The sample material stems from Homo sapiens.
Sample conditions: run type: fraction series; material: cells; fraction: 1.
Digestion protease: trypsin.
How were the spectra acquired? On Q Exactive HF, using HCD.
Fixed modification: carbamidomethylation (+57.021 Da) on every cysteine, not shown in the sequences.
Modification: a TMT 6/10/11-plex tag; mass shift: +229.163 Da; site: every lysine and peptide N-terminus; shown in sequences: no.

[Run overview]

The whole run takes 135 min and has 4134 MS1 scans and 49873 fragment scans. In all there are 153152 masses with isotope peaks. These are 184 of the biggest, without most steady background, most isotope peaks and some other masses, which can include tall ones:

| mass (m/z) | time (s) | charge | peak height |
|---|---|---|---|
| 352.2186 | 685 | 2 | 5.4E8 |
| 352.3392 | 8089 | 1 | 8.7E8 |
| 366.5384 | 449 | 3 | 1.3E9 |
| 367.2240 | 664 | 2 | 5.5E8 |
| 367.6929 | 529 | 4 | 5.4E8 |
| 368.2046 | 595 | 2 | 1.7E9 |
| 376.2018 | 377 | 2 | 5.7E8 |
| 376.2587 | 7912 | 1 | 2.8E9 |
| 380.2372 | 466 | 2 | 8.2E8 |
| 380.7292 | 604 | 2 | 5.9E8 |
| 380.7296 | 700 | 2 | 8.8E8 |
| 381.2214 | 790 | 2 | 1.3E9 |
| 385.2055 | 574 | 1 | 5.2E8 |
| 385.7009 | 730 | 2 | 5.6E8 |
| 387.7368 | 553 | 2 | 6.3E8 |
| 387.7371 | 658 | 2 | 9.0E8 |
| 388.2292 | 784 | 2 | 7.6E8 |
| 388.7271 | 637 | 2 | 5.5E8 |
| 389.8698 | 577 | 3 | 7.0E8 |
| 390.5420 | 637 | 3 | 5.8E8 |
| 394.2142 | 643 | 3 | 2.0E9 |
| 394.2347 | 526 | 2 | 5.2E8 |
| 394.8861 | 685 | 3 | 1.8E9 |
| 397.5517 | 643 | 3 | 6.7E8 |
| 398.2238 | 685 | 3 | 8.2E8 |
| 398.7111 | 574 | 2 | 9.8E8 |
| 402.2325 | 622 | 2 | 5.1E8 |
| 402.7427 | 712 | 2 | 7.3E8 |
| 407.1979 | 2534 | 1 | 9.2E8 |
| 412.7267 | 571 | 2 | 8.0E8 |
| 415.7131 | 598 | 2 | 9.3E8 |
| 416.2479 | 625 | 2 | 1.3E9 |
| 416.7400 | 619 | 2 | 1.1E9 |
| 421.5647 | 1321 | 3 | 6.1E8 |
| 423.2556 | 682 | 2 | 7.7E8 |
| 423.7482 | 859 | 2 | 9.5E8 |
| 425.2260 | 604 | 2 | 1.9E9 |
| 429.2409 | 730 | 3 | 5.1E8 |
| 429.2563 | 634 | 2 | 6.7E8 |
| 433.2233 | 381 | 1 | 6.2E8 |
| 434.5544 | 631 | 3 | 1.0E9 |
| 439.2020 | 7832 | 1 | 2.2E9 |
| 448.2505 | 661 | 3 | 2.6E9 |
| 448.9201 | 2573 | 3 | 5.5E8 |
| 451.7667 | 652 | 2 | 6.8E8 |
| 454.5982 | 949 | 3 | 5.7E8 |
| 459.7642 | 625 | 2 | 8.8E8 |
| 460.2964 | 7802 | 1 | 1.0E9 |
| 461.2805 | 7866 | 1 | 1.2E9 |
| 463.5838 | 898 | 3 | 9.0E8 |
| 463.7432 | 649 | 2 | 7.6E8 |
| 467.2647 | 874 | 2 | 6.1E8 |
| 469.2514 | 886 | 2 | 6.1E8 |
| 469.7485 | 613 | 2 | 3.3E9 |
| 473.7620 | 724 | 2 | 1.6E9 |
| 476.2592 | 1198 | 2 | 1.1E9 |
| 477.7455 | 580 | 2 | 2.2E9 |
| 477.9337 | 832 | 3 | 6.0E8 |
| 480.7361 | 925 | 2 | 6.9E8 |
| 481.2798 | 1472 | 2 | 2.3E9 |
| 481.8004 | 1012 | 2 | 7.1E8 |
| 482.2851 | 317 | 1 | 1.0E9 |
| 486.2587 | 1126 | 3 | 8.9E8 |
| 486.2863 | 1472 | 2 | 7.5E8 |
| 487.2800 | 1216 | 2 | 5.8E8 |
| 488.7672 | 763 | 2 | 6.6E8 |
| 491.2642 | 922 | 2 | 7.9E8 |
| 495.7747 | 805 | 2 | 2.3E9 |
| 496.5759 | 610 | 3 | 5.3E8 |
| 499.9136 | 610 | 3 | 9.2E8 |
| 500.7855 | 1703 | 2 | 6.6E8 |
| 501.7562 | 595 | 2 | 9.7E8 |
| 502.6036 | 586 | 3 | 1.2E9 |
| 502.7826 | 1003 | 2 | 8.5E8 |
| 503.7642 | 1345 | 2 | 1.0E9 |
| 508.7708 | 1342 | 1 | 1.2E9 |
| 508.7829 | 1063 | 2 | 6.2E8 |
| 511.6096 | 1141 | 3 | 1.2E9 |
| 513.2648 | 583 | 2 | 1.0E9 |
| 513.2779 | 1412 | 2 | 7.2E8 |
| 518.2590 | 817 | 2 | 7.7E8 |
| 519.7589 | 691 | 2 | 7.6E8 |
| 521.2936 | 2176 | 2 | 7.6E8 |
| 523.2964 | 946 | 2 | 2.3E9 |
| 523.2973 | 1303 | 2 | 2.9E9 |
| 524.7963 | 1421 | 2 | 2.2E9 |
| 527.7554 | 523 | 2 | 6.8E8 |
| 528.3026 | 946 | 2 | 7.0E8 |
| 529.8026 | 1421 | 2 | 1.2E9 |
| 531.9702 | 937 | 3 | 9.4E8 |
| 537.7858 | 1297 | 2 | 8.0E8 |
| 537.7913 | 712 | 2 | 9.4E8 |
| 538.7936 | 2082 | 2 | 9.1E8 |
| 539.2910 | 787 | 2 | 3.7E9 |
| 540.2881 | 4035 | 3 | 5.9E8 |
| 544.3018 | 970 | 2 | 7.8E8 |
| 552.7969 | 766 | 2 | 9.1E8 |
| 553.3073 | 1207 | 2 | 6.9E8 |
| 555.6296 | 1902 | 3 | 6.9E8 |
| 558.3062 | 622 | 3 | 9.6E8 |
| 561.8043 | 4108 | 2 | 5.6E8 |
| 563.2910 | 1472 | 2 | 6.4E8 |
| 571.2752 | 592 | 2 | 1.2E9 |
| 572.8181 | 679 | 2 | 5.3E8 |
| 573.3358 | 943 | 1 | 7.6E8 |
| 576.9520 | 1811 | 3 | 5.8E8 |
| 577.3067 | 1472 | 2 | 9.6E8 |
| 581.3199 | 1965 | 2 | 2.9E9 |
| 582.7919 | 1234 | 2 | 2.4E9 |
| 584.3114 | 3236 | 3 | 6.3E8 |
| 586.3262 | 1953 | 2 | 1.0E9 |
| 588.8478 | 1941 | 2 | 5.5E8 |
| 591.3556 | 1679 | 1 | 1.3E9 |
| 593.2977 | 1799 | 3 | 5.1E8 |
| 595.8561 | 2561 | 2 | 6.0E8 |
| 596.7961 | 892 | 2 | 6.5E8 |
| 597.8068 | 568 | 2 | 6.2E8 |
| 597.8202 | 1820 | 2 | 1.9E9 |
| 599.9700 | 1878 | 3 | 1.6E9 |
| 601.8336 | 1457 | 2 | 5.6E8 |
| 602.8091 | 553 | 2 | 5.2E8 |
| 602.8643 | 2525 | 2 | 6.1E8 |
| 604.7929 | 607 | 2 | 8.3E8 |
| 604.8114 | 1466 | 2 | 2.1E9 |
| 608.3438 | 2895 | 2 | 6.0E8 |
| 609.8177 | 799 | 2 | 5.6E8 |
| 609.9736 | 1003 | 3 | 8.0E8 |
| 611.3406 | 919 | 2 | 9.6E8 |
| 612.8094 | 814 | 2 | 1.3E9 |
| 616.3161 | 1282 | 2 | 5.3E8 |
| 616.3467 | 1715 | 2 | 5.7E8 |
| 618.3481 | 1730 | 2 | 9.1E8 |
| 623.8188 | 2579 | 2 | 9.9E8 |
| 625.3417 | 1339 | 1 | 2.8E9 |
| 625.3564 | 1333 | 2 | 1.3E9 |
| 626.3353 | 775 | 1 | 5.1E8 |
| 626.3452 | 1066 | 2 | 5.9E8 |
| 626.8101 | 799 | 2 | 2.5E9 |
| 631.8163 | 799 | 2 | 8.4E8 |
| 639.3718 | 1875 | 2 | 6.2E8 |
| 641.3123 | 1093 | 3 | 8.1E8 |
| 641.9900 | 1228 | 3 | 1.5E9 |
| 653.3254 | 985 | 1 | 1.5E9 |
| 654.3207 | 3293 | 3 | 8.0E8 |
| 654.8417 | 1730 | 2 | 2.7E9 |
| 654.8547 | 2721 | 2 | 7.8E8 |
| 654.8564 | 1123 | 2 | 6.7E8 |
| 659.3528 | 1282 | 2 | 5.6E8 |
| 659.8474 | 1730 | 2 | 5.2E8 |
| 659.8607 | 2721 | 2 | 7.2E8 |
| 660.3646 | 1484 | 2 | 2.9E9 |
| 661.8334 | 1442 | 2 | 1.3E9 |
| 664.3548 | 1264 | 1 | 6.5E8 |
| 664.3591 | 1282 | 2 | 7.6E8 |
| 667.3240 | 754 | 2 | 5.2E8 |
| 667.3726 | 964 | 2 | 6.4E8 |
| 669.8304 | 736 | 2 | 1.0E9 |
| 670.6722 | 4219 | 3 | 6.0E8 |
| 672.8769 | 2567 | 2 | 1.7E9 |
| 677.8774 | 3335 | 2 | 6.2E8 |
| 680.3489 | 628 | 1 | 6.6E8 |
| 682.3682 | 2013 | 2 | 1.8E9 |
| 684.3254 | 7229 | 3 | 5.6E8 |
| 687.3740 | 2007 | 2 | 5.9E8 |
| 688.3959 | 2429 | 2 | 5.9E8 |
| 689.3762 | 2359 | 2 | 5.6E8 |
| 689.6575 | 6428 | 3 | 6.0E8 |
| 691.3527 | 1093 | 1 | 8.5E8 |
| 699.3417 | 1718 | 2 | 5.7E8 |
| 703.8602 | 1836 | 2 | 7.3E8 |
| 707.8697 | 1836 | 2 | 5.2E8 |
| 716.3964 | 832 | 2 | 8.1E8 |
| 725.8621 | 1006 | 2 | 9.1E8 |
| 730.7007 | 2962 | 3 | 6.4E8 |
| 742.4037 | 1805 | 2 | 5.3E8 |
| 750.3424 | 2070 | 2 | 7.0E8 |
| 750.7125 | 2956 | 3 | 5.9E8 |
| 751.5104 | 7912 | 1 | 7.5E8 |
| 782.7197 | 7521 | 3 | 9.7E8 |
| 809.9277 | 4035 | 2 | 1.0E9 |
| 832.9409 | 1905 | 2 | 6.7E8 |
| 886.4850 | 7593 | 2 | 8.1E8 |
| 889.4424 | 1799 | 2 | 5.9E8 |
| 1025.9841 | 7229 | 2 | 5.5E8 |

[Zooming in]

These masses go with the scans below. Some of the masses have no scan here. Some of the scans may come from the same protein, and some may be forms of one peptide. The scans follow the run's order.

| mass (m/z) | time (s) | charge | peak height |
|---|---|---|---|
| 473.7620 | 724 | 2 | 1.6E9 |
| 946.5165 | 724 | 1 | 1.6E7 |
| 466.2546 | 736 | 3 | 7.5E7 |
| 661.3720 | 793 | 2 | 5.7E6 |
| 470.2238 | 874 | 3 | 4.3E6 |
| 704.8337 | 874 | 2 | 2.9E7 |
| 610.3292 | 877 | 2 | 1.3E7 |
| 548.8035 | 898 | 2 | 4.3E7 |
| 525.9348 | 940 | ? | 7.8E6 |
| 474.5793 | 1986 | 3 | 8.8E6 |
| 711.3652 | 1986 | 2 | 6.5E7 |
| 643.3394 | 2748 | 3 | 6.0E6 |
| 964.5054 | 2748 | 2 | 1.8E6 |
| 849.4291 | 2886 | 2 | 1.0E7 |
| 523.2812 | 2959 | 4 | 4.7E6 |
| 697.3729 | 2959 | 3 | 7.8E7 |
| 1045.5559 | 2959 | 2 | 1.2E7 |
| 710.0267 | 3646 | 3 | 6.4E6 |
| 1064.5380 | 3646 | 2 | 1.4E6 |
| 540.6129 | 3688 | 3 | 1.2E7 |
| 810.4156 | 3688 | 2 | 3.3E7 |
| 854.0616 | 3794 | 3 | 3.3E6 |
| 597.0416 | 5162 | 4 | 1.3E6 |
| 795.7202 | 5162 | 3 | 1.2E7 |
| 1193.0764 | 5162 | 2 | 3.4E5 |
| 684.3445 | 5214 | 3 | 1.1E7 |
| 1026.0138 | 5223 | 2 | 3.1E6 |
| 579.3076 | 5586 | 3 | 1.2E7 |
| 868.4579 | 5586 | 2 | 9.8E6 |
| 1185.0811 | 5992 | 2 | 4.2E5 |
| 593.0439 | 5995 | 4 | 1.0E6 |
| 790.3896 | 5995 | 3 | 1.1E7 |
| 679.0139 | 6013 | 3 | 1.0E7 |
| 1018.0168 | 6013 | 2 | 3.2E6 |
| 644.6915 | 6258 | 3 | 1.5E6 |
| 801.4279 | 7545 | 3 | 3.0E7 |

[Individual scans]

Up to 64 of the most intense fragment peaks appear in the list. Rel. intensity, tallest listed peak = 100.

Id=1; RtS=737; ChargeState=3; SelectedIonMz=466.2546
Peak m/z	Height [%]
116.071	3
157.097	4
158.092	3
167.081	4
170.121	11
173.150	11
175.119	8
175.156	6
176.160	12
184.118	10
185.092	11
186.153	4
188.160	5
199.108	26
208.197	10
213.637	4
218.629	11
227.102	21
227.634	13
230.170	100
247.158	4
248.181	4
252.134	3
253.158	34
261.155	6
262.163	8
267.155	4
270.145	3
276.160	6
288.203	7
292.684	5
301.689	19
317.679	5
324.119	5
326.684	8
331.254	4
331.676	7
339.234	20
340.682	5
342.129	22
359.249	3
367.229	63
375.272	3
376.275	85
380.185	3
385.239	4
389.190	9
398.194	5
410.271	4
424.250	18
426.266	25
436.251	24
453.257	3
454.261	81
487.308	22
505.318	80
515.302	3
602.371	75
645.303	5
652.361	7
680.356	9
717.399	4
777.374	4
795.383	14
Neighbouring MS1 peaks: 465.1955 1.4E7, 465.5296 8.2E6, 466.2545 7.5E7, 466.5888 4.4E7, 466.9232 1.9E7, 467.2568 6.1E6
Assigned peaks: 157.10 -> int. SP-CO, 167.08 -> int. SP-H2O, 184.12 -> b1^2, 185.09 -> int. SP, 199.11 -> int. PE-CO, 218.63 -> b2-H2O^2, 227.10 -> int. PE, 227.63 -> b2^2, 230.17 -> intact tag, 267.16 -> b3-H2O^2, 276.16 -> b3^2, 292.68 -> y3-H2O^2, 301.69 -> y3^2, 324.12 -> int. PED-H2O, 331.68 -> b4-H2O^2, 339.23 -> a1, 340.68 -> b4^2, 342.13 -> int. PED, 359.25 -> y1-NH3, 367.23 -> b1, 376.28 -> y1, 389.19 -> b5-H2O^2, 398.19 -> b5^2, 426.27 -> a2, 436.25 -> b2-H2O, 454.26 -> b2, 487.31 -> y2-H2O, 505.32 -> y2, 602.37 -> y3, 652.36 -> a4, 680.36 -> b4, 717.40 -> y4, 777.37 -> b5-H2O, 795.38 -> b5
Putative IDs:
1. HSPEDPEK | secure, 99%
Source protein: DNA-dependent protein kinase catalytic subunit (PRKDC, P78527)

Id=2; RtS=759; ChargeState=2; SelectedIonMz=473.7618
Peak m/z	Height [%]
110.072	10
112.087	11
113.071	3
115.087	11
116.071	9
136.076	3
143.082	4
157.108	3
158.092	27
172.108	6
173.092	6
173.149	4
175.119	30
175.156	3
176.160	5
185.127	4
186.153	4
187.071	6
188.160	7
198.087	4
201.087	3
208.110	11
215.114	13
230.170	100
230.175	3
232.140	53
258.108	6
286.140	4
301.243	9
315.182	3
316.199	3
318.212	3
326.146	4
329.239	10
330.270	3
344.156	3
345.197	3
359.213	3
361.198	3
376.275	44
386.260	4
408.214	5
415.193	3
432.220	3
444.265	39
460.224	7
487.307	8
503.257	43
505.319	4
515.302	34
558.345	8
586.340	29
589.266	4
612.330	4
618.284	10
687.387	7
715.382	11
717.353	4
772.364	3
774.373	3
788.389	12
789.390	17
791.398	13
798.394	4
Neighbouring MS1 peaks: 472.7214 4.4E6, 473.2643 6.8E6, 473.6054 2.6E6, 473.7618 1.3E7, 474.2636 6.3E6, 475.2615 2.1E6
Assigned peaks: 112.09 -> Imm-R-NH3, 115.09 -> int. AA-CO, 143.08 -> int. AA, 157.11 -> y1-H2O, 158.09 -> y1-NH3, 173.09 -> int. AE-CO, 175.12 -> y1, 187.07 -> int. DA, 201.09 -> int. AE, 215.11 -> y2-NH3, 230.17 -> intact tag, 232.14 -> y2, 258.11 -> int. DAA, 301.24 -> a1, 329.24 -> b1, 344.16 -> y3-NH3, 415.19 -> y4-NH3, 432.22 -> y4, 444.27 -> b2, 487.31 -> a3, 503.26 -> y5, 515.30 -> b3, 558.35 -> a4, 586.34 -> b4, 618.28 -> y6, 687.39 -> a5, 715.38 -> b5
Putative IDs:
1. VDAAEGR | secure, 99%
Source protein: Tyrosine-protein phosphatase non-receptor type 23 (PTPN23, Q9H3S7) (or a close relative)

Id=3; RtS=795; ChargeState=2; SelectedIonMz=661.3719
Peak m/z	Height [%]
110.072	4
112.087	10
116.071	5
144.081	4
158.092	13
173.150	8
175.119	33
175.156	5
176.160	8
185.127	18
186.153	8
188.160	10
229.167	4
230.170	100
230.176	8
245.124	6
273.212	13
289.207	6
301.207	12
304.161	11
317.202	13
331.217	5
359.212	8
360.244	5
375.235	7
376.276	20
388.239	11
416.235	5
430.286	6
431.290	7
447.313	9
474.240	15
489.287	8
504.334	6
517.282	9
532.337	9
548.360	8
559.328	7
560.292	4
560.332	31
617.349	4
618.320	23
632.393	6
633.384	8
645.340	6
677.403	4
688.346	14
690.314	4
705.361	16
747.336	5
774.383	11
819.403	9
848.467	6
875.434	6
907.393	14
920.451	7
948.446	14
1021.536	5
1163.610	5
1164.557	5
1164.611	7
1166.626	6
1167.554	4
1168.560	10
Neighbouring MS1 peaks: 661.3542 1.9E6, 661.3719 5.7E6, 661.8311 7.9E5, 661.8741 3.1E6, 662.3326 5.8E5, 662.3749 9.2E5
Assigned peaks: 230.17 -> intact tag, 273.21 -> a1, 301.21 -> b1, 360.24 -> a2, 376.28 -> y1, 388.24 -> b2, 430.29 -> y2-NH3, 447.31 -> y2, 489.29 -> a3, 517.28 -> b3, 548.36 -> y3, 617.35 -> a4, 645.34 -> b4, 677.40 -> y4, 774.38 -> b5, 875.43 -> b6, 1021.54 -> y7
Putative IDs:
1. ASEQETAK | secure, 99%
Source protein: Protein ARK2N (ARK2N, Q96B23)

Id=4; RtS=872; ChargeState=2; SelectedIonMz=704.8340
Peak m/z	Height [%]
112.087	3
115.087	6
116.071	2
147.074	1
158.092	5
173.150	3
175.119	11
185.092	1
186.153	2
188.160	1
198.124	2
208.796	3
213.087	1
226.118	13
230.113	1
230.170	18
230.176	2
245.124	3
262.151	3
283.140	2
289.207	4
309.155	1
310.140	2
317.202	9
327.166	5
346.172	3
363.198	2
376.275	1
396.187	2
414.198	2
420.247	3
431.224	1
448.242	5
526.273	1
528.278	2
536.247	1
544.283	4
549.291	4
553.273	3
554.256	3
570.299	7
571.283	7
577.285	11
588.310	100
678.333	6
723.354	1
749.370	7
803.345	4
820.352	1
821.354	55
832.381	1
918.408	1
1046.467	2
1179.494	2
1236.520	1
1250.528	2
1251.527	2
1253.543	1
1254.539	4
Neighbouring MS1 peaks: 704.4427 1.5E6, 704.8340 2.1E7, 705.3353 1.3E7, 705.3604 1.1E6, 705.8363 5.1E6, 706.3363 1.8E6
Assigned peaks: 112.09 -> Imm-R-NH3, 158.09 -> y1-NH3, 175.12 -> y1, 185.09 -> int. DP-CO, 198.12 -> int. PQ-CO, 213.09 -> int. DP, 226.12 -> int. PQ, 230.11 -> int. QT, 230.17 -> intact tag, 245.12 -> y2-NH3, 262.15 -> y2, 289.21 -> a1, 309.16 -> int. PQT-H2O, 317.20 -> b1, 327.17 -> int. PQT, 346.17 -> y3-NH3, 363.20 -> y3, 414.20 -> int. PQTS, 420.25 -> a2, 448.24 -> b2, 549.29 -> a3, 570.30 -> y5-H2O, 571.28 -> y5-NH3, 577.29 -> b3, 588.31 -> y5, 803.35 -> b5-H2O, 821.35 -> b5, 832.38 -> y7, 918.41 -> b6, 1046.47 -> b7
Putative IDs:
1. SMEEDPQTSR | secure, 99%
Source protein: DNA-dependent protein kinase catalytic subunit (PRKDC, P78527)

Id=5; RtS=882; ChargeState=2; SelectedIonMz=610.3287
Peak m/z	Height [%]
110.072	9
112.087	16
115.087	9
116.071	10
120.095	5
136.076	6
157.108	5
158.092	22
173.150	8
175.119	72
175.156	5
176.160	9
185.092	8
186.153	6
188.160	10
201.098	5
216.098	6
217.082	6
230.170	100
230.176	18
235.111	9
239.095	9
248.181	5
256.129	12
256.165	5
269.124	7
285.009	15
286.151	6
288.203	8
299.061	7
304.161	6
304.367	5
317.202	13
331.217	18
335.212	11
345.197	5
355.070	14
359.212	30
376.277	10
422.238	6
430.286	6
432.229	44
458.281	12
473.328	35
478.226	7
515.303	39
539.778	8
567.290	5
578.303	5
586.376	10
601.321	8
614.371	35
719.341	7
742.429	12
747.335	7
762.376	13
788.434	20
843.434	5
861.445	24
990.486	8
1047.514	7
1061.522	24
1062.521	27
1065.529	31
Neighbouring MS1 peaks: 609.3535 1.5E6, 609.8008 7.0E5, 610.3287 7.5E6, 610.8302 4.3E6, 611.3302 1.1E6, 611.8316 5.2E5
Assigned peaks: 112.09 -> Imm-R-NH3, 157.11 -> y1-H2O, 158.09 -> y1-NH3, 175.12 -> y1, 230.17 -> intact tag, 256.17 -> int. VGV, 286.15 -> y2-H2O, 304.16 -> y2, 331.22 -> a1, 359.21 -> b1, 430.29 -> a2, 458.28 -> b2, 478.23 -> y4, 515.30 -> b3, 586.38 -> a4, 601.32 -> precursor-H2O^2, 614.37 -> b4, 742.43 -> b5, 762.38 -> y7, 843.43 -> y8-H2O, 861.45 -> y8
Putative IDs:
1. EVGVQSSER | secure, 99%
Source protein: Nuclear speckle splicing regulatory protein 1 (NSRP1, Q9H0G5)

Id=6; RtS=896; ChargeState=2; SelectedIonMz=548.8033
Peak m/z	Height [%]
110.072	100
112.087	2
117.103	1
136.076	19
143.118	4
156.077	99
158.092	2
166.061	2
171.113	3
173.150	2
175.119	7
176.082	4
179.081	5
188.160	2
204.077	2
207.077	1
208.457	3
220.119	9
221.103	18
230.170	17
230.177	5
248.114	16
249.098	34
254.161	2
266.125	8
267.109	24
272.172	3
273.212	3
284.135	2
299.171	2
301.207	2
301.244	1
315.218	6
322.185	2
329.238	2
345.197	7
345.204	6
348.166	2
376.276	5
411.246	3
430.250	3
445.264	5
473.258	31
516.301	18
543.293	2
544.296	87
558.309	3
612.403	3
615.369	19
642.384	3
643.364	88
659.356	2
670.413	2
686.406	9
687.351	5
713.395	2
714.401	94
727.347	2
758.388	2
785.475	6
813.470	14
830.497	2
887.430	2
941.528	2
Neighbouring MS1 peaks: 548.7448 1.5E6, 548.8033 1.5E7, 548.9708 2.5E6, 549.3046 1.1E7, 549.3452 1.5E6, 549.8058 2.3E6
Assigned peaks: 110.07 -> Imm-H, 143.12 -> int. AV-CO, 156.08 -> y1, 171.11 -> int. AV, 230.17 -> intact tag, 266.13 -> y2-H2O, 267.11 -> y2-NH3, 284.14 -> y2, 299.17 -> int. QAV, 345.20 -> b1, 445.26 -> a2, 473.26 -> b2, 516.30 -> a3, 544.30 -> b3, 615.37 -> a4, 643.36 -> b4, 686.41 -> a5, 714.40 -> b5, 785.48 -> a6, 813.47 -> b6, 941.53 -> b7
Putative IDs:
1. DQAVAVQH | secure, 99%
Source protein: DNA-dependent protein kinase catalytic subunit (PRKDC, P78527)

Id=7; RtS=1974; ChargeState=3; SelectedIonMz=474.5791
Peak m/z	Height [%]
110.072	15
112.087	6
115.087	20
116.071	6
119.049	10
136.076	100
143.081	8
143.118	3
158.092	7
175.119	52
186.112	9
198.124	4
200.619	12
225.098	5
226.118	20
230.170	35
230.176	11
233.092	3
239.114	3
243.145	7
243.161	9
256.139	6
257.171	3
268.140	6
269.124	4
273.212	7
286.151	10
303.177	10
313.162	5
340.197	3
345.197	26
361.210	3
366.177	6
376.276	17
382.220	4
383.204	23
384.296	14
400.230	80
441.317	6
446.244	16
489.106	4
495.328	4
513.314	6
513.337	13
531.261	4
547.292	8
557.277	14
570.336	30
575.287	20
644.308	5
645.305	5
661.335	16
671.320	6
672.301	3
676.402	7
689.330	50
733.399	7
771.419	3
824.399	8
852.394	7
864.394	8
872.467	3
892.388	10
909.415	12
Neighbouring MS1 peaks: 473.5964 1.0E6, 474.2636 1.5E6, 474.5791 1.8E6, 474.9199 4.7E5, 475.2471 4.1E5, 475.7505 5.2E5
Assigned peaks: 112.09 -> Imm-R-NH3, 136.08 -> Imm-Y, 158.09 -> y1-NH3, 175.12 -> y1, 198.12 -> int. PQ-CO, 200.62 -> y3^2, 226.12 -> int. PQ, 230.17 -> intact tag, 286.15 -> y2-NH3, 303.18 -> y2, 345.20 -> b1, 382.22 -> y3-H2O, 383.20 -> y3-NH3, 400.23 -> y3, 446.24 -> a2, 513.31 -> y4, 547.29 -> a3, 557.28 -> b3-H2O, 570.34 -> y5, 575.29 -> b3, 661.34 -> a4, 671.32 -> b4-H2O, 672.30 -> b4-NH3, 689.33 -> b4, 733.40 -> y6, 824.40 -> a5, 852.39 -> b5, 892.39 -> b6-NH3, 909.42 -> b6
Putative IDs:
1. DETNYGIPQR | secure, 99%
Source protein: Small ribosomal subunit protein RACK1 (RACK1, P63244)

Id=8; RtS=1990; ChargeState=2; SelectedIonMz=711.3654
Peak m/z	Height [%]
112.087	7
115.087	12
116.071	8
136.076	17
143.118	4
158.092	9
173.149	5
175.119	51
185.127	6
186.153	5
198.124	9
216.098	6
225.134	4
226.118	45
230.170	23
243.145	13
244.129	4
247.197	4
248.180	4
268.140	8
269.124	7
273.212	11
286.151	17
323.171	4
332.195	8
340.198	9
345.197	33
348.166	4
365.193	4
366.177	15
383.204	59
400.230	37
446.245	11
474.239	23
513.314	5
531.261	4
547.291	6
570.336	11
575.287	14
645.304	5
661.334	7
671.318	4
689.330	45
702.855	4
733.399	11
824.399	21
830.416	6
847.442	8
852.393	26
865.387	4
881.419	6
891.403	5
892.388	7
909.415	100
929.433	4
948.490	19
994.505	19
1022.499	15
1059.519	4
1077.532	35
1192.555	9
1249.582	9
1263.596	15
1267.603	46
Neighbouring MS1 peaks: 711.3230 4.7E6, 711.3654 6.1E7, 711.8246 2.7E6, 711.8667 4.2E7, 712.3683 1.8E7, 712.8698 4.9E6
The same neutral mass as scan 7, in a different charge state and at about the same time. The peaks in common include scan 7's b4, b5, b6, y1, y3, y4, y5 and y6.
Assigned peaks: 112.09 -> Imm-R-NH3, 136.08 -> Imm-Y, 158.09 -> y1-NH3, 175.12 -> y1, 198.12 -> int. PQ-CO, 216.10 -> int. TN, 226.12 -> int. PQ, 230.17 -> intact tag, 286.15 -> y2-NH3, 345.20 -> b1, 383.20 -> y3-NH3, 400.23 -> y3, 446.25 -> a2, 474.24 -> b2, 513.31 -> y4, 547.29 -> a3, 570.34 -> y5, 575.29 -> b3, 661.33 -> a4, 671.32 -> b4-H2O, 689.33 -> b4, 702.86 -> precursor-NH3^2, 733.40 -> y6, 824.40 -> a5, 830.42 -> y7-NH3, 847.44 -> y7, 852.39 -> b5, 881.42 -> a6, 891.40 -> b6-H2O, 892.39 -> b6-NH3, 909.42 -> b6, 948.49 -> y8, 994.51 -> a7, 1022.50 -> b7, 1059.52 -> y9-H2O, 1077.53 -> y9
Putative IDs:
1. DETNYGIPQR | secure, 99%
Source protein: Small ribosomal subunit protein RACK1 (RACK1, P63244)

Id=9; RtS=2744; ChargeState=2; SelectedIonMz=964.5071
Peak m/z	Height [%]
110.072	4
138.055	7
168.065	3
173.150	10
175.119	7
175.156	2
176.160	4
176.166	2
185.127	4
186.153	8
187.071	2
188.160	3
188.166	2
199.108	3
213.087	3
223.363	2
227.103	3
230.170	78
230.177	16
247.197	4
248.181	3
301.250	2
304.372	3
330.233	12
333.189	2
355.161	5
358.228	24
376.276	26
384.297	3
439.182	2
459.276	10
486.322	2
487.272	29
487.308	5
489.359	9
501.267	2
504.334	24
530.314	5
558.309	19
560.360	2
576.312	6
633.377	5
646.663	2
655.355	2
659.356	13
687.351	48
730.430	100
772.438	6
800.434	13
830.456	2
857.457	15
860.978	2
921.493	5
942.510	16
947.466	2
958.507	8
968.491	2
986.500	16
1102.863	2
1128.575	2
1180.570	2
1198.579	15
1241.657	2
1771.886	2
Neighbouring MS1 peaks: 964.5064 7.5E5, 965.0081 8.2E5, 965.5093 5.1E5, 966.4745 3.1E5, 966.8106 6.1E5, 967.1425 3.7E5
Assigned peaks: 187.07 -> int. GE, 199.11 -> int. EP-CO, 213.09 -> int. PD, 227.10 -> int. EP, 230.17 -> intact tag, 330.23 -> a1, 355.16 -> int. PEQ, 358.23 -> b1, 376.28 -> y1, 439.18 -> int. EPDP, 459.28 -> a2, 486.32 -> y2-H2O, 487.27 -> b2, 487.31 -> y2-NH3, 504.33 -> y2, 530.31 -> a3, 558.31 -> b3, 633.38 -> y3, 659.36 -> a4, 687.35 -> b4, 730.43 -> y4, 772.44 -> a5, 800.43 -> b5, 857.46 -> b6, 942.51 -> y6, 958.51 -> a7, 968.49 -> b7-H2O, 986.50 -> b7, 1128.58 -> y8, 1180.57 -> b9-H2O, 1198.58 -> b9, 1241.66 -> y9
Putative IDs:
1. QEAELGEPDPEQK | secure, 99%
Source protein: Myosin phosphatase Rho-interacting protein (MPRIP, Q6WCQ1)

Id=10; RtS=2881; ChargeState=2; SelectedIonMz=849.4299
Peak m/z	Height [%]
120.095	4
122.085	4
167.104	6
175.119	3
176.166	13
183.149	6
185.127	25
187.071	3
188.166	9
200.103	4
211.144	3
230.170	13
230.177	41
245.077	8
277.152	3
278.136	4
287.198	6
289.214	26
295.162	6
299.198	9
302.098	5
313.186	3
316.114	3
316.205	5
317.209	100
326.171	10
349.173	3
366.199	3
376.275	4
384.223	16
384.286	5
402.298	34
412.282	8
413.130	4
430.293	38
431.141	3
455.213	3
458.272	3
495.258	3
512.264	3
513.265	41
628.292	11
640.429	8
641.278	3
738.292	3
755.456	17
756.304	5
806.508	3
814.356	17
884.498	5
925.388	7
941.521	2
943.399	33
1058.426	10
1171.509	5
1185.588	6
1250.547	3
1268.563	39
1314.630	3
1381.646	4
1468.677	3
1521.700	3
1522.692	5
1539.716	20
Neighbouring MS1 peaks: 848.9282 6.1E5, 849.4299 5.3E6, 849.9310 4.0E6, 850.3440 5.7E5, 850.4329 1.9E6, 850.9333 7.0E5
Assigned peaks: no ion series assigned
Putative IDs: unidentified

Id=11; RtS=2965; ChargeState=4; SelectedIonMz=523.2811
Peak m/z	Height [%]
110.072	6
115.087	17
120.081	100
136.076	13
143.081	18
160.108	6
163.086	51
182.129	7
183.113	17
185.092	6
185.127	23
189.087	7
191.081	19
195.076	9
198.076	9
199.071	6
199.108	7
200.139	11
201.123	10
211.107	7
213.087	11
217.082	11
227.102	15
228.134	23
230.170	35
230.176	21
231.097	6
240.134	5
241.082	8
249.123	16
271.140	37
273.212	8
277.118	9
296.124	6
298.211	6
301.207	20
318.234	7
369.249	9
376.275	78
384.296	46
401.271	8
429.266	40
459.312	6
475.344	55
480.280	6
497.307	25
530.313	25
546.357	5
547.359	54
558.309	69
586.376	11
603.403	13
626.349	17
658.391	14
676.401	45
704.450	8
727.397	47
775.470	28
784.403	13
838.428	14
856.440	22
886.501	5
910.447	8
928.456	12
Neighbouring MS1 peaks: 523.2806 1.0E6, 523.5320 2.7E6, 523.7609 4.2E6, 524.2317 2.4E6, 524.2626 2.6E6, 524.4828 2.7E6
Assigned peaks: 230.17 -> intact tag, 273.21 -> a1, 301.21 -> b1, 376.28 -> y1, 401.27 -> a2, 429.27 -> b2, 475.34 -> y2, 530.31 -> a3, 558.31 -> b3, 586.38 -> y3-NH3, 603.40 -> y3, 704.45 -> y4, 784.40 -> b5, 910.45 -> b7-H2O, 928.46 -> b7
Putative IDs:
1. AQEPESGLSEETQVK | secure, 99%
Source protein: DNA-dependent protein kinase catalytic subunit (PRKDC, P78527)

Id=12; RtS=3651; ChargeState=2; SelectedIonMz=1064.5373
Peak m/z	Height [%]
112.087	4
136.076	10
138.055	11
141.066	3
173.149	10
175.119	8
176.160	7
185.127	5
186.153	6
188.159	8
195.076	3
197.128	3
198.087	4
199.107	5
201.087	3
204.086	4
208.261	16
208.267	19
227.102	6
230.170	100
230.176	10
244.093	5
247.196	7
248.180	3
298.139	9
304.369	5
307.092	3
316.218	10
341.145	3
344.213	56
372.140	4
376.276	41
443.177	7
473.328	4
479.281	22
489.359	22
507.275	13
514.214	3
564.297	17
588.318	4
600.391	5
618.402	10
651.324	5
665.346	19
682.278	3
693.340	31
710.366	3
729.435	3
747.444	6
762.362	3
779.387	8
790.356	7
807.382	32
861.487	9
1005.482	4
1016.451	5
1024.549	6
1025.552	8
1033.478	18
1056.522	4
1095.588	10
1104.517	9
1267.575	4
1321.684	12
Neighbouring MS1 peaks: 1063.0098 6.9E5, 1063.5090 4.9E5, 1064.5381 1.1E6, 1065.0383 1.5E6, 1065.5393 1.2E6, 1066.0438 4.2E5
Assigned peaks: 136.08 -> Imm-Y, 199.11 -> int. PE-CO, 201.09 -> int. EA, 227.10 -> int. PE, 230.17 -> intact tag, 244.09 -> int. EN, 298.14 -> int. PEA, 316.22 -> a1, 341.15 -> int. ENP, 344.21 -> b1, 376.28 -> y1, 479.28 -> a2, 489.36 -> y2, 507.28 -> b2, 564.30 -> b3, 600.39 -> y3-H2O, 618.40 -> y3, 665.35 -> a4, 693.34 -> b4, 729.44 -> y4-H2O, 747.44 -> y4, 779.39 -> a5, 790.36 -> b5-NH3, 807.38 -> b5, 861.49 -> y5, 1005.48 -> a7, 1016.45 -> b7-NH3, 1024.55 -> y6, 1033.48 -> b7, 1095.59 -> y7, 1104.52 -> b8, 1267.58 -> b9, 1321.68 -> y9
Putative IDs:
1. NYGENPEAYNEELK | secure, 99%
Source protein: Tyrosine-protein phosphatase non-receptor type 23 (PTPN23, Q9H3S7)

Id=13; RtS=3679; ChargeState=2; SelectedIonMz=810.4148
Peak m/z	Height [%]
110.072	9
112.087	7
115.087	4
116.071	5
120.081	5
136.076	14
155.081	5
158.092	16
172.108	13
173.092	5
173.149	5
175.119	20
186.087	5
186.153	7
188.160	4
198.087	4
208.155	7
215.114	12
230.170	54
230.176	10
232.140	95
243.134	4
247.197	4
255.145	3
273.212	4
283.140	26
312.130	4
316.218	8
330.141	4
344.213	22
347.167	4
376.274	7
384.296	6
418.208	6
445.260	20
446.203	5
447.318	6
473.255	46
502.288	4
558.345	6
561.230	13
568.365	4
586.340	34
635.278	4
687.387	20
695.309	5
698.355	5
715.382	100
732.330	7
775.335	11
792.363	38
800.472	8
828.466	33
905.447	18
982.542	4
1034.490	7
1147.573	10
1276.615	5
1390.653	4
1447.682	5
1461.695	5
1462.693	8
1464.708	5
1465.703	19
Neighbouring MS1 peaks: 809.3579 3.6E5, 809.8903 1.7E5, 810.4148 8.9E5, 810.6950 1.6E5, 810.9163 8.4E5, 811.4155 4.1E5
Assigned peaks: 112.09 -> Imm-R-NH3, 136.08 -> Imm-Y, 155.08 -> int. PG, 158.09 -> y1-NH3, 175.12 -> y1, 186.09 -> int. GQ, 215.11 -> y2-NH3, 230.17 -> intact tag, 232.14 -> y2, 243.13 -> int. EL, 283.14 -> int. PGQ, 316.22 -> a1, 330.14 -> y3-NH3, 344.21 -> b1, 347.17 -> y3, 445.26 -> a2, 446.20 -> int. PGQY, 473.26 -> b2, 558.35 -> a3, 561.23 -> int. PGQYD, 586.34 -> b3, 687.39 -> a4, 695.31 -> y6, 698.36 -> b4-NH3, 715.38 -> b4, 775.34 -> y7-NH3, 792.36 -> y7, 800.47 -> a5, 828.47 -> b5, 905.45 -> y8, 982.54 -> b7, 1034.49 -> y9, 1147.57 -> y10, 1276.62 -> y11
Putative IDs:
1. NELEIPGQYDGR | secure, 99%
Source protein: DNA-dependent protein kinase catalytic subunit (PRKDC, P78527)

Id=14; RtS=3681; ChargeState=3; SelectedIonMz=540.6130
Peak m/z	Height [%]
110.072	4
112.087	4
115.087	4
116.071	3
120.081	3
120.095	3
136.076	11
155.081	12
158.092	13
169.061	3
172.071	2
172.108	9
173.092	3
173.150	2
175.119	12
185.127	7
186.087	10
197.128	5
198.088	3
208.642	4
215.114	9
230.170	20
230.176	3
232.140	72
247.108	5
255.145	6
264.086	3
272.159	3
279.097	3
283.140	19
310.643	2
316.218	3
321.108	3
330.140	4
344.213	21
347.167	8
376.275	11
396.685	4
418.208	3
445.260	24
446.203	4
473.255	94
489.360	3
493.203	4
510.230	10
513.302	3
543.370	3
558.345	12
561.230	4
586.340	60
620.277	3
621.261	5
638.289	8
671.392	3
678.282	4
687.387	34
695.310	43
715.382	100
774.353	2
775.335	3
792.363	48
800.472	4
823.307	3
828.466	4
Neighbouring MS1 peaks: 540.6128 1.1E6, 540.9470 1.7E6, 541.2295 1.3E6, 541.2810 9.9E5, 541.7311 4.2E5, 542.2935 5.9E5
The same neutral mass as scan 13, in a different charge state and at about the same time. Recurring here: that scan's b3, b4, b5, y1, y2, y3, y6 and y7.
Assigned peaks: 112.09 -> Imm-R-NH3, 136.08 -> Imm-Y, 155.08 -> int. PG, 158.09 -> y1-NH3, 175.12 -> y1, 186.09 -> int. GQ, 215.11 -> y2-NH3, 230.17 -> intact tag, 232.14 -> y2, 247.11 -> y4-NH3^2, 279.10 -> int. YD, 283.14 -> int. PGQ, 310.64 -> y5-H2O^2, 316.22 -> a1, 330.14 -> y3-NH3, 344.21 -> b1, 347.17 -> y3, 396.69 -> y7^2, 445.26 -> a2, 446.20 -> int. PGQY, 473.26 -> b2, 493.20 -> y4-NH3, 510.23 -> y4, 558.35 -> a3, 561.23 -> int. PGQYD, 586.34 -> b3, 620.28 -> y5-H2O, 621.26 -> y5-NH3, 638.29 -> y5, 678.28 -> y6-NH3, 687.39 -> a4, 695.31 -> y6, 715.38 -> b4, 774.35 -> y7-H2O, 775.34 -> y7-NH3, 792.36 -> y7, 800.47 -> a5, 828.47 -> b5
Putative IDs:
1. NELEIPGQYDGR | secure, 99%
Source protein: DNA-dependent protein kinase catalytic subunit (PRKDC, P78527)

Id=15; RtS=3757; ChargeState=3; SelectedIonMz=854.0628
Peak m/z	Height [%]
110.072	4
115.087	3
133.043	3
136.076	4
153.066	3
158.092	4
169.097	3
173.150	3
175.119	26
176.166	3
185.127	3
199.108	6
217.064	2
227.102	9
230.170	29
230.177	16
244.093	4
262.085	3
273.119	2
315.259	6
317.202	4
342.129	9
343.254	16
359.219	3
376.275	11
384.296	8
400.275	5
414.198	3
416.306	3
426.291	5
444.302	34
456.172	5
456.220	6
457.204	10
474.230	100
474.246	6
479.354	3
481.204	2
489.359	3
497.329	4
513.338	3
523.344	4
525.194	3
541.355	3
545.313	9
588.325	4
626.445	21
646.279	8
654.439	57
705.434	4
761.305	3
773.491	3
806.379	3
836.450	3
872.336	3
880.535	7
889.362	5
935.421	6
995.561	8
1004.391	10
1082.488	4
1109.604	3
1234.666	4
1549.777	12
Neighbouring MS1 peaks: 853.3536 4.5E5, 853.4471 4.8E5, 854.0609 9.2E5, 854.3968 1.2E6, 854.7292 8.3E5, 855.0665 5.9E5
Assigned peaks: 158.09 -> y1-NH3, 175.12 -> y1, 199.11 -> int. TP, 227.10 -> int. PE, 230.17 -> intact tag, 244.09 -> int. DQ, 262.09 -> int. M(ox)N, 273.12 -> y2-NH3, 315.26 -> a1, 342.13 -> int. PED, 343.25 -> b1, 416.31 -> a2, 426.29 -> b2-H2O, 444.30 -> b2, 456.17 -> int. PEDN, 456.22 -> y4-H2O, 457.20 -> y4-NH3, 474.23 -> y4, 523.34 -> b3-H2O, 541.36 -> b3, 626.45 -> a4, 646.28 -> y6, 654.44 -> b4, 761.31 -> y7, 872.34 -> y8-NH3, 880.54 -> b6, 889.36 -> y8, 995.56 -> b7, 1004.39 -> y9, 1109.60 -> b8
Putative IDs:
1. LTPLPEDNSM(ox)NVDQDGDPSDR | secure, 99%
Source protein: DNA-dependent protein kinase catalytic subunit (PRKDC, P78527)

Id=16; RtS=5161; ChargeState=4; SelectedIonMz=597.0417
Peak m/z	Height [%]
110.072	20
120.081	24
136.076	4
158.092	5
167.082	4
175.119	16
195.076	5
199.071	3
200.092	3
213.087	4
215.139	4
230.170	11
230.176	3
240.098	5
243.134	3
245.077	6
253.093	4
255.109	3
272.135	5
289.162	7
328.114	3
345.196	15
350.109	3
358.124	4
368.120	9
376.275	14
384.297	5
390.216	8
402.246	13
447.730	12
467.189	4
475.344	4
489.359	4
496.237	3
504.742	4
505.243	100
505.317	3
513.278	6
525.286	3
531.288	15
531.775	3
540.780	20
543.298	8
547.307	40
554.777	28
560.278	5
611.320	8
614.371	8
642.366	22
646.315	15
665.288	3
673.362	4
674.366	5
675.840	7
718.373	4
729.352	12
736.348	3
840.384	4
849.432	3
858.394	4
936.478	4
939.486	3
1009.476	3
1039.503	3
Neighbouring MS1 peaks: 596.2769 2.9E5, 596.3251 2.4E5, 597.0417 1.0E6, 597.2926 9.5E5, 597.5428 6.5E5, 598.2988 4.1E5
Assigned peaks: 110.07 -> Imm-H, 158.09 -> y1-NH3, 175.12 -> y1, 215.14 -> int. LE-CO, 230.17 -> intact tag, 243.13 -> int. LE, 245.08 -> int. DE, 253.09 -> int. HD, 272.14 -> y2-NH3, 289.16 -> y2, 345.20 -> b1, 368.12 -> int. HDD, 390.22 -> b5^2, 402.25 -> y3, 447.73 -> b6^2, 467.19 -> int. VHDD, 496.24 -> b7-H2O^2, 505.24 -> b7^2, 513.28 -> y4-H2O, 525.29 -> b3-H2O, 531.29 -> y4, 543.30 -> b3, 554.78 -> b8^2, 611.32 -> b9^2, 614.37 -> a4, 642.37 -> b4, 646.32 -> y5, 665.29 -> int. PTVHDD, 675.84 -> b10^2, 729.35 -> y6-CH4SO, 858.39 -> y7-CH4SO, 1009.48 -> b7
Putative IDs:
1. DPTVHDDVLELEM(ox)DELNR | secure, 99%
Source protein: DNA-dependent protein kinase catalytic subunit (PRKDC, P78527)

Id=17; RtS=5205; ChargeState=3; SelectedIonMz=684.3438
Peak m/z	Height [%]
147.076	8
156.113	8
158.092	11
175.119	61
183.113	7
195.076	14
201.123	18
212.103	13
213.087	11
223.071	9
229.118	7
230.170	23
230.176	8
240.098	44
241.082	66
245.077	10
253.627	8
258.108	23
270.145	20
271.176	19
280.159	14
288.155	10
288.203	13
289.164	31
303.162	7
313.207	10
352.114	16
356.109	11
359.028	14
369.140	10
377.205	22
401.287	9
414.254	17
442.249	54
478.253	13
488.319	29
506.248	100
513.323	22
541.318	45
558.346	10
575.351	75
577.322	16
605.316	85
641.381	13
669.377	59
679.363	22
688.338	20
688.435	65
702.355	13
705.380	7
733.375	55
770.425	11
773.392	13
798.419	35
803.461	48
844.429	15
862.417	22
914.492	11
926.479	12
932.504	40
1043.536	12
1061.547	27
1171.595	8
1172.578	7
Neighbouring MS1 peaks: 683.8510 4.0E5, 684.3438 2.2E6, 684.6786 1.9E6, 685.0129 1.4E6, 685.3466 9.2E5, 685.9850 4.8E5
Assigned peaks: 158.09 -> y1-NH3, 175.12 -> y1, 183.11 -> int. IS-H2O, 201.12 -> int. IS, 229.12 -> int. EV, 230.17 -> intact tag, 240.10 -> int. QE-H2O, 245.08 -> int. ED, 258.11 -> int. QE, 270.15 -> int. ISS-H2O, 271.18 -> y2-NH3, 288.16 -> int. ISS, 288.20 -> y2, 377.21 -> b1, 401.29 -> y3, 442.25 -> b2-CH4SO, 478.25 -> a2, 488.32 -> y4, 506.25 -> b2, 541.32 -> b3-CH4SO, 575.35 -> y5, 577.32 -> a3, 605.32 -> b3, 669.38 -> b4-CH4SO, 688.44 -> y6, 705.38 -> a4, 733.38 -> b4, 773.39 -> y13^2, 798.42 -> b5-CH4SO, 803.46 -> y7, 862.42 -> b5, 914.49 -> y8-H2O, 926.48 -> b6-CH4SO, 932.50 -> y8, 1043.54 -> y9-H2O, 1061.55 -> y9, 1171.60 -> y10-H2O, 1172.58 -> y10-NH3
Putative IDs:
1. M(ox)EVQEQEEDISSLIR | secure, 99%
Source protein: DNA-dependent protein kinase catalytic subunit (PRKDC, P78527)

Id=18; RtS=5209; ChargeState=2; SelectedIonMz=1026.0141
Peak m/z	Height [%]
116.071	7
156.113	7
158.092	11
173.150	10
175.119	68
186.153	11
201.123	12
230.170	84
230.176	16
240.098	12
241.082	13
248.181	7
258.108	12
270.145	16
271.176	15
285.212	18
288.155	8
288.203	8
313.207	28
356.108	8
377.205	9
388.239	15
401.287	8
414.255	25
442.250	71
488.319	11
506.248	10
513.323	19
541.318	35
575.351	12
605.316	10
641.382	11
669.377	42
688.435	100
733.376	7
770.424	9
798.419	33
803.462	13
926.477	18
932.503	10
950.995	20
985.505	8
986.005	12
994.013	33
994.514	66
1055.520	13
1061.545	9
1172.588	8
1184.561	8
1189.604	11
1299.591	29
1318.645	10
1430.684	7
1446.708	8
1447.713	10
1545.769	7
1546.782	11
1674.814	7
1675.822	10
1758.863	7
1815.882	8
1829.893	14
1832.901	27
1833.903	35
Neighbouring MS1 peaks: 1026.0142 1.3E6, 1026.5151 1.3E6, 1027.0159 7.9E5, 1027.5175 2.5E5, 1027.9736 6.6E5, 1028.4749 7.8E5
The same neutral mass as scan 17, in a different charge state and at about the same time. Shared peaks include scan 17's y2, y3, y4, y5, y6, y7, y8 and y9.
Assigned peaks: 158.09 -> y1-NH3, 175.12 -> y1, 230.17 -> intact tag, 270.15 -> int. ISS-H2O, 271.18 -> y2-NH3, 288.16 -> int. ISS, 288.20 -> y2, 377.21 -> b1, 401.29 -> y3, 442.25 -> b2-CH4SO, 488.32 -> y4, 506.25 -> b2, 541.32 -> b3-CH4SO, 575.35 -> y5, 605.32 -> b3, 669.38 -> b4-CH4SO, 688.44 -> y6, 733.38 -> b4, 798.42 -> b5-CH4SO, 803.46 -> y7, 926.48 -> b6-CH4SO, 932.50 -> y8, 994.01 -> precursor-CH4SO^2, 994.51 -> precursor-CH4SO^2 13C, 1055.52 -> b7-CH4SO, 1061.55 -> y9, 1172.59 -> y10-NH3, 1184.56 -> b8-CH4SO, 1189.60 -> y10, 1299.59 -> b9-CH4SO, 1318.65 -> y11, 1446.71 -> y12, 1447.71 -> y12 13C, 1545.77 -> y13, 1546.78 -> y13 13C, 1674.81 -> y14, 1675.82 -> y14 13C
Putative IDs:
1. M(ox)EVQEQEEDISSLIR | secure, 99%
Source protein: DNA-dependent protein kinase catalytic subunit (PRKDC, P78527)

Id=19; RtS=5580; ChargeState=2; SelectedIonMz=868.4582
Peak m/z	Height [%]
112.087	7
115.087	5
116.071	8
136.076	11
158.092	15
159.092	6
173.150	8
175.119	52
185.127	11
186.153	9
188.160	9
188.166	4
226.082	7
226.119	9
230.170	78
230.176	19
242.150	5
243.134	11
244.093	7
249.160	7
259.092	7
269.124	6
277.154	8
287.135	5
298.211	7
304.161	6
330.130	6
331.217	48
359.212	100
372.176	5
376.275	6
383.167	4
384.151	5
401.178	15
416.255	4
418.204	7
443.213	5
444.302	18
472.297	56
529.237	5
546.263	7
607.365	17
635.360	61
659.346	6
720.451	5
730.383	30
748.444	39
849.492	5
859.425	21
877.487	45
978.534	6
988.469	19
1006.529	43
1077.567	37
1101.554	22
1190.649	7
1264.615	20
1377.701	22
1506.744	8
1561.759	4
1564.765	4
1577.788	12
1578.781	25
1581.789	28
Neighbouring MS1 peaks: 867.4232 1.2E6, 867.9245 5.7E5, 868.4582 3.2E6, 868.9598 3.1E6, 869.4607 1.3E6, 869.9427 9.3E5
Assigned peaks: 112.09 -> Imm-R-NH3, 136.08 -> Imm-Y, 158.09 -> y1-NH3, 175.12 -> y1, 185.13 -> int. AL, 226.08 -> int. NE-H2O, 230.17 -> intact tag, 242.15 -> int. LQ, 243.13 -> int. LE, 244.09 -> int. NE, 249.16 -> int. LY-CO, 259.09 -> int. EE, 277.15 -> int. LY, 287.14 -> y2-NH3, 304.16 -> y2, 330.13 -> int. EEA, 331.22 -> a1, 359.21 -> b1, 372.18 -> int. LEE, 401.18 -> y3-NH3, 418.20 -> y3, 443.21 -> int. LEEA, 444.30 -> a2, 472.30 -> b2, 529.24 -> y4-NH3, 546.26 -> y4, 607.37 -> a3, 635.36 -> b3, 659.35 -> y5, 720.45 -> a4, 730.38 -> y6, 748.44 -> b4, 849.49 -> a5, 859.43 -> y7, 877.49 -> b5, 978.53 -> a6, 988.47 -> y8, 1006.53 -> b6, 1077.57 -> b7, 1101.55 -> y9, 1190.65 -> b8, 1264.62 -> y10, 1377.70 -> y11
Putative IDs:
1. ELYLEEALQNER | secure, 99%
Source protein: Ethylmalonyl-CoA decarboxylase (ECHDC1, Q9NTX5)

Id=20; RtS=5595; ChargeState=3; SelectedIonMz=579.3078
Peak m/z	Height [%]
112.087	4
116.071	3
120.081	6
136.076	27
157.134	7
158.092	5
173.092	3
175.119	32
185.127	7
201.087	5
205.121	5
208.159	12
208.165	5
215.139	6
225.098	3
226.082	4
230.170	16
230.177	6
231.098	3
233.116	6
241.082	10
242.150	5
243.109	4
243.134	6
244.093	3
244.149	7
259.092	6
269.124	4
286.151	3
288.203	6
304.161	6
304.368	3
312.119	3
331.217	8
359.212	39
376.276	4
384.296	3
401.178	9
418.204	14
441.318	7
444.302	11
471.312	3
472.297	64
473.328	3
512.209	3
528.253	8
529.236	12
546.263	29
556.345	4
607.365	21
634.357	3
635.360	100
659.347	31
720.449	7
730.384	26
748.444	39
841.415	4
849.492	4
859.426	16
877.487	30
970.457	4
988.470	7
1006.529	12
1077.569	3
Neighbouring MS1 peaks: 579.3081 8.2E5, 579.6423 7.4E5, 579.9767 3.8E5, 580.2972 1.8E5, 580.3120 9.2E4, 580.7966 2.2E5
Same neutral mass as scan 19, in a different charge state and at about the same time. The peaks in common include scan 19's y1, y2, y3, y4, y5, y6, y7 and y8.
Assigned peaks: 112.09 -> Imm-R-NH3, 136.08 -> Imm-Y, 157.13 -> int. AL-CO, 158.09 -> y1-NH3, 173.09 -> int. EA-CO, 175.12 -> y1, 185.13 -> int. AL, 201.09 -> int. EA, 215.14 -> int. LE-CO, 226.08 -> int. NE-H2O, 230.17 -> intact tag, 231.10 -> int. EE-CO, 241.08 -> int. EE-H2O, 242.15 -> int. LQ, 243.11 -> int. QN, 243.13 -> int. LE, 244.09 -> int. NE, 259.09 -> int. EE, 286.15 -> y2-H2O, 304.16 -> y2, 331.22 -> a1, 359.21 -> b1, 401.18 -> y3-NH3, 418.20 -> y3, 444.30 -> a2, 472.30 -> b2, 528.25 -> y4-H2O, 529.24 -> y4-NH3, 546.26 -> y4, 607.37 -> a3, 635.36 -> b3, 659.35 -> y5, 720.45 -> a4, 730.38 -> y6, 748.44 -> b4, 841.42 -> y7-H2O, 849.49 -> a5, 859.43 -> y7, 877.49 -> b5, 970.46 -> y8-H2O, 988.47 -> y8, 1006.53 -> b6, 1077.57 -> b7
Putative IDs:
1. ELYLEEALQNER | secure, 99%
Source protein: Ethylmalonyl-CoA decarboxylase (ECHDC1, Q9NTX5)

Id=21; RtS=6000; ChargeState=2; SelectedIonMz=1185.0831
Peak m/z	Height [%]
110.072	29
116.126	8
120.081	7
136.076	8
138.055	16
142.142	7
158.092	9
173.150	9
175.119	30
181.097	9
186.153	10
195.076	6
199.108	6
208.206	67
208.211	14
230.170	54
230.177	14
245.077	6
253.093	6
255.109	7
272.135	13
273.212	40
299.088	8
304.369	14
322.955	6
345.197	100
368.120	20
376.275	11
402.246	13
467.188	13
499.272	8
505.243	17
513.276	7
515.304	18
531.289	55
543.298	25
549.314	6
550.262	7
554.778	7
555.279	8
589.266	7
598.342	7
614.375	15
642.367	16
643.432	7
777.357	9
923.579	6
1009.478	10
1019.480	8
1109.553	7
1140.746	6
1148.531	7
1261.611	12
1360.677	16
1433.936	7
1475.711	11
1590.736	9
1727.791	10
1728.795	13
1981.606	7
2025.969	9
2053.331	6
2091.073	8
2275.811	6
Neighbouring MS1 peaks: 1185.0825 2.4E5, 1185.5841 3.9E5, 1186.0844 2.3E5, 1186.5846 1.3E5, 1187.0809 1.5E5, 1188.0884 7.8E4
Compared with scan 16, the neutral mass is about 15.99 Da lighter. The peaks in common include that scan's b1, b3, b4, b7, y1, y3 and y4.
Assigned peaks: 110.07 -> Imm-H, 158.09 -> y1-NH3, 175.12 -> y1, 181.10 -> int. PT-H2O, 199.11 -> int. PT, 230.17 -> intact tag, 245.08 -> int. DE, 253.09 -> int. HD, 272.14 -> y2-NH3, 345.20 -> b1, 368.12 -> int. HDD, 402.25 -> y3, 467.19 -> int. VHDD, 513.28 -> y4-H2O, 515.30 -> a3, 531.29 -> y4, 543.30 -> b3, 550.26 -> int. PTVHD, 614.38 -> a4, 642.37 -> b4, 777.36 -> y6, 1009.48 -> b7, 1019.48 -> y8, 1148.53 -> y9, 1261.61 -> y10, 1360.68 -> y11, 1475.71 -> y12, 1590.74 -> y13, 1727.79 -> y14, 1728.80 -> y14 13C
Putative IDs:
1. DPTVHDDVLELEMDELNR | secure, 99%
Source protein: DNA-dependent protein kinase catalytic subunit (PRKDC, P78527)

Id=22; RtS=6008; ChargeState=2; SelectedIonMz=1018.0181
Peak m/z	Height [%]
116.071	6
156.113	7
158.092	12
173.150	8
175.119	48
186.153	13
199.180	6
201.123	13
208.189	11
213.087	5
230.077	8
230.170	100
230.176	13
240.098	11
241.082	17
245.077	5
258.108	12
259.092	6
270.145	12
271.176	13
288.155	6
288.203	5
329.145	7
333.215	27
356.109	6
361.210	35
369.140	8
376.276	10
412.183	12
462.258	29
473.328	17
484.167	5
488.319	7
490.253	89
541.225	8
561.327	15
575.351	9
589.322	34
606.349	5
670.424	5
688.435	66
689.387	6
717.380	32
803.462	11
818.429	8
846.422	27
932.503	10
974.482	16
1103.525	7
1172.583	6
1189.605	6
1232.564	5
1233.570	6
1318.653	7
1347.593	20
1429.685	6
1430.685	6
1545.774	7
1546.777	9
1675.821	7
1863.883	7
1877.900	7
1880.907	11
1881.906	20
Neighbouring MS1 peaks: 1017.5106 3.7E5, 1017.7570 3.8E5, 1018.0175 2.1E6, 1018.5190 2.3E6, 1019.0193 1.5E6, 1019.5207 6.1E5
Relative to scan 17, the neutral mass is about 15.99 Da lighter. The peaks in common include scan 17's y1, y2, y4, y5, y6, y7 and y8. Moved by the same mass: scan 17's b1 to 361.21, b2 to 490.25, b3 to 589.32, b4 to 717.38, b5 to 846.42.
Assigned peaks: 158.09 -> y1-NH3, 175.12 -> y1, 201.12 -> int. IS, 230.17 -> intact tag, 240.10 -> int. QE-H2O, 241.08 -> int. EE-H2O, 245.08 -> int. ED, 258.11 -> int. QE, 259.09 -> int. EE, 270.15 -> int. ISS-H2O, 271.18 -> y2-NH3, 288.16 -> int. ISS, 288.20 -> y2, 333.22 -> a1, 361.21 -> b1, 462.26 -> a2, 488.32 -> y4, 490.25 -> b2, 561.33 -> a3, 575.35 -> y5, 589.32 -> b3, 670.42 -> y6-H2O, 688.44 -> y6, 689.39 -> a4, 717.38 -> b4, 803.46 -> y7, 818.43 -> a5, 846.42 -> b5, 932.50 -> y8, 974.48 -> b6, 1103.53 -> b7, 1172.58 -> y10-NH3, 1189.61 -> y10, 1232.56 -> b8, 1233.57 -> b8 13C, 1318.65 -> y11, 1347.59 -> b9, 1429.69 -> y12-NH3, 1430.69 -> y12-NH3 13C, 1545.77 -> y13, 1546.78 -> y13 13C
Putative IDs:
1. MEVQEQEEDISSLIR | secure, 99%
Source protein: DNA-dependent protein kinase catalytic subunit (PRKDC, P78527)

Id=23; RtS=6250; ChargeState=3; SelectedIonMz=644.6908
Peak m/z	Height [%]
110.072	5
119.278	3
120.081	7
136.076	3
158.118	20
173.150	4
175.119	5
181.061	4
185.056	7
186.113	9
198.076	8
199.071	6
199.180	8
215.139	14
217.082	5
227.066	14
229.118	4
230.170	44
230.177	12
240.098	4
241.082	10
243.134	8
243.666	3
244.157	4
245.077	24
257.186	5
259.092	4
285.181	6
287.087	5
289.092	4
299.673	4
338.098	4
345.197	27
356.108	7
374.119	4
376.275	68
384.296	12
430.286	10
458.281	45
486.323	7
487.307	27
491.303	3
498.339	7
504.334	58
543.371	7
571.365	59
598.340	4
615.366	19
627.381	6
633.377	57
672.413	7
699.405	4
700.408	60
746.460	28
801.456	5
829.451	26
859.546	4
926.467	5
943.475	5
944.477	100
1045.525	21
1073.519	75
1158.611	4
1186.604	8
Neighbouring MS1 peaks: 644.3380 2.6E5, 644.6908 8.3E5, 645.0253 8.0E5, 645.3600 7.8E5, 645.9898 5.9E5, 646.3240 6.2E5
Assigned peaks: 215.14 -> int. LE-CO, 217.08 -> int. ED-CO, 227.07 -> int. ED-H2O, 230.17 -> intact tag, 241.08 -> int. EE-H2O, 243.13 -> int. LE, 244.16 -> y2-NH3^2, 245.08 -> int. ED, 259.09 -> int. EE, 345.20 -> b1, 356.11 -> int. EED-H2O, 374.12 -> int. EED, 376.28 -> y1, 430.29 -> a2, 458.28 -> b2, 486.32 -> y2-H2O, 487.31 -> y2-NH3, 504.33 -> y2, 543.37 -> a3, 571.37 -> b3, 615.37 -> y3-H2O, 633.38 -> y3, 672.41 -> a4, 700.41 -> b4, 746.46 -> y4, 801.46 -> a5, 829.45 -> b5, 859.55 -> y5, 926.47 -> b6-H2O, 944.48 -> b6, 1045.53 -> a7, 1073.52 -> b7, 1158.61 -> a8, 1186.60 -> b8
Putative IDs:
1. DLLEEDELLEQK | secure, 99%
Source protein: Tyrosine-protein phosphatase non-receptor type 23 (PTPN23, Q9H3S7)

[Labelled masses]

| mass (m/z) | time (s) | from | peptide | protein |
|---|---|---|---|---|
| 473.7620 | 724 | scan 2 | VDAAEGR | PTPN23 (or a close relative) |
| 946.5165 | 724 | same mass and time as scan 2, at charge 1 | VDAAEGR | PTPN23 (or a close relative) |
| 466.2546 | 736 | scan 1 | HSPEDPEK | PRKDC |
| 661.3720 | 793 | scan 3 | ASEQETAK | ARK2N |
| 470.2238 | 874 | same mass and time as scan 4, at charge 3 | SMEEDPQTSR | PRKDC |
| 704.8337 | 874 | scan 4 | SMEEDPQTSR | PRKDC |
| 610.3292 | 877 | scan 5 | EVGVQSSER | NSRP1 |
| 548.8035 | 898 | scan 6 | DQAVAVQH | PRKDC |
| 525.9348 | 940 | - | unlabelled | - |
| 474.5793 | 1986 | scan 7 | DETNYGIPQR | RACK1 |
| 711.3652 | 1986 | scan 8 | DETNYGIPQR | RACK1 |
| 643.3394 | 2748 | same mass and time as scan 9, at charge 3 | QEAELGEPDPEQK | MPRIP |
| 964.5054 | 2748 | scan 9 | QEAELGEPDPEQK | MPRIP |
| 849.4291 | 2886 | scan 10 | unlabelled | - |
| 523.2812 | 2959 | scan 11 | AQEPESGLSEETQVK | PRKDC |
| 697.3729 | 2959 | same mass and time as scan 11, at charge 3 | AQEPESGLSEETQVK | PRKDC |
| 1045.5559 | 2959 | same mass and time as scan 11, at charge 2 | AQEPESGLSEETQVK | PRKDC |
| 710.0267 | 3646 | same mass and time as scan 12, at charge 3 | NYGENPEAYNEELK | PTPN23 |
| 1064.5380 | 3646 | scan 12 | NYGENPEAYNEELK | PTPN23 |
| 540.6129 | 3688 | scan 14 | NELEIPGQYDGR | PRKDC |
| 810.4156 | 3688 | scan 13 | NELEIPGQYDGR | PRKDC |
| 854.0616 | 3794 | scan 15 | LTPLPEDNSM(ox)NVDQDGDPSDR | PRKDC |
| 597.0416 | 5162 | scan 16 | DPTVHDDVLELEM(ox)DELNR | PRKDC |
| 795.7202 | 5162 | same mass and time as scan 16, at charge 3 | DPTVHDDVLELEM(ox)DELNR | PRKDC |
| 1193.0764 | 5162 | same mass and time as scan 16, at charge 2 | DPTVHDDVLELEM(ox)DELNR | PRKDC |
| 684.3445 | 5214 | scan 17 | M(ox)EVQEQEEDISSLIR | PRKDC |
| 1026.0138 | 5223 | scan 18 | M(ox)EVQEQEEDISSLIR | PRKDC |
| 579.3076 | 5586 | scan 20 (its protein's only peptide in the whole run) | ELYLEEALQNER | ECHDC1 (rests on one peptide) |
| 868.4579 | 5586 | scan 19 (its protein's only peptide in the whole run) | ELYLEEALQNER | ECHDC1 (rests on one peptide) |
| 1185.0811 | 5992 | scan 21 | DPTVHDDVLELEMDELNR | PRKDC |
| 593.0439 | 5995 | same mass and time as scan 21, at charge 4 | DPTVHDDVLELEMDELNR | PRKDC |
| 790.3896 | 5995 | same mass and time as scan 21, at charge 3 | DPTVHDDVLELEMDELNR | PRKDC |
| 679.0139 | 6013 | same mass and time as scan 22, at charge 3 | MEVQEQEEDISSLIR | PRKDC |
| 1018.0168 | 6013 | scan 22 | MEVQEQEEDISSLIR | PRKDC |
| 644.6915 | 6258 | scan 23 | DLLEEDELLEQK | PTPN23 |
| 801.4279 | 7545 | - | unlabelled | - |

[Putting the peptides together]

- Scans 1, 4, 6, 11, 13, 14, 15, 16, 17, 18, 21 and 22: 8 peptides of DNA-dependent protein kinase catalytic subunit (PRKDC, P78527). These scans cover residues 237-246, 693-700, 2073-2090, 3197-3232, 3509-3516, 3697-3708 and 4091-4105 of its 4128 residues.
- Scans 2, 12 and 23: 3 peptides of Tyrosine-protein phosphatase non-receptor type 23 (PTPN23, Q9H3S7). These scans cover residues 33-46, 461-472 and 1146-1152 of its 1636 residues. 1 of the peptides could also come from a close relative.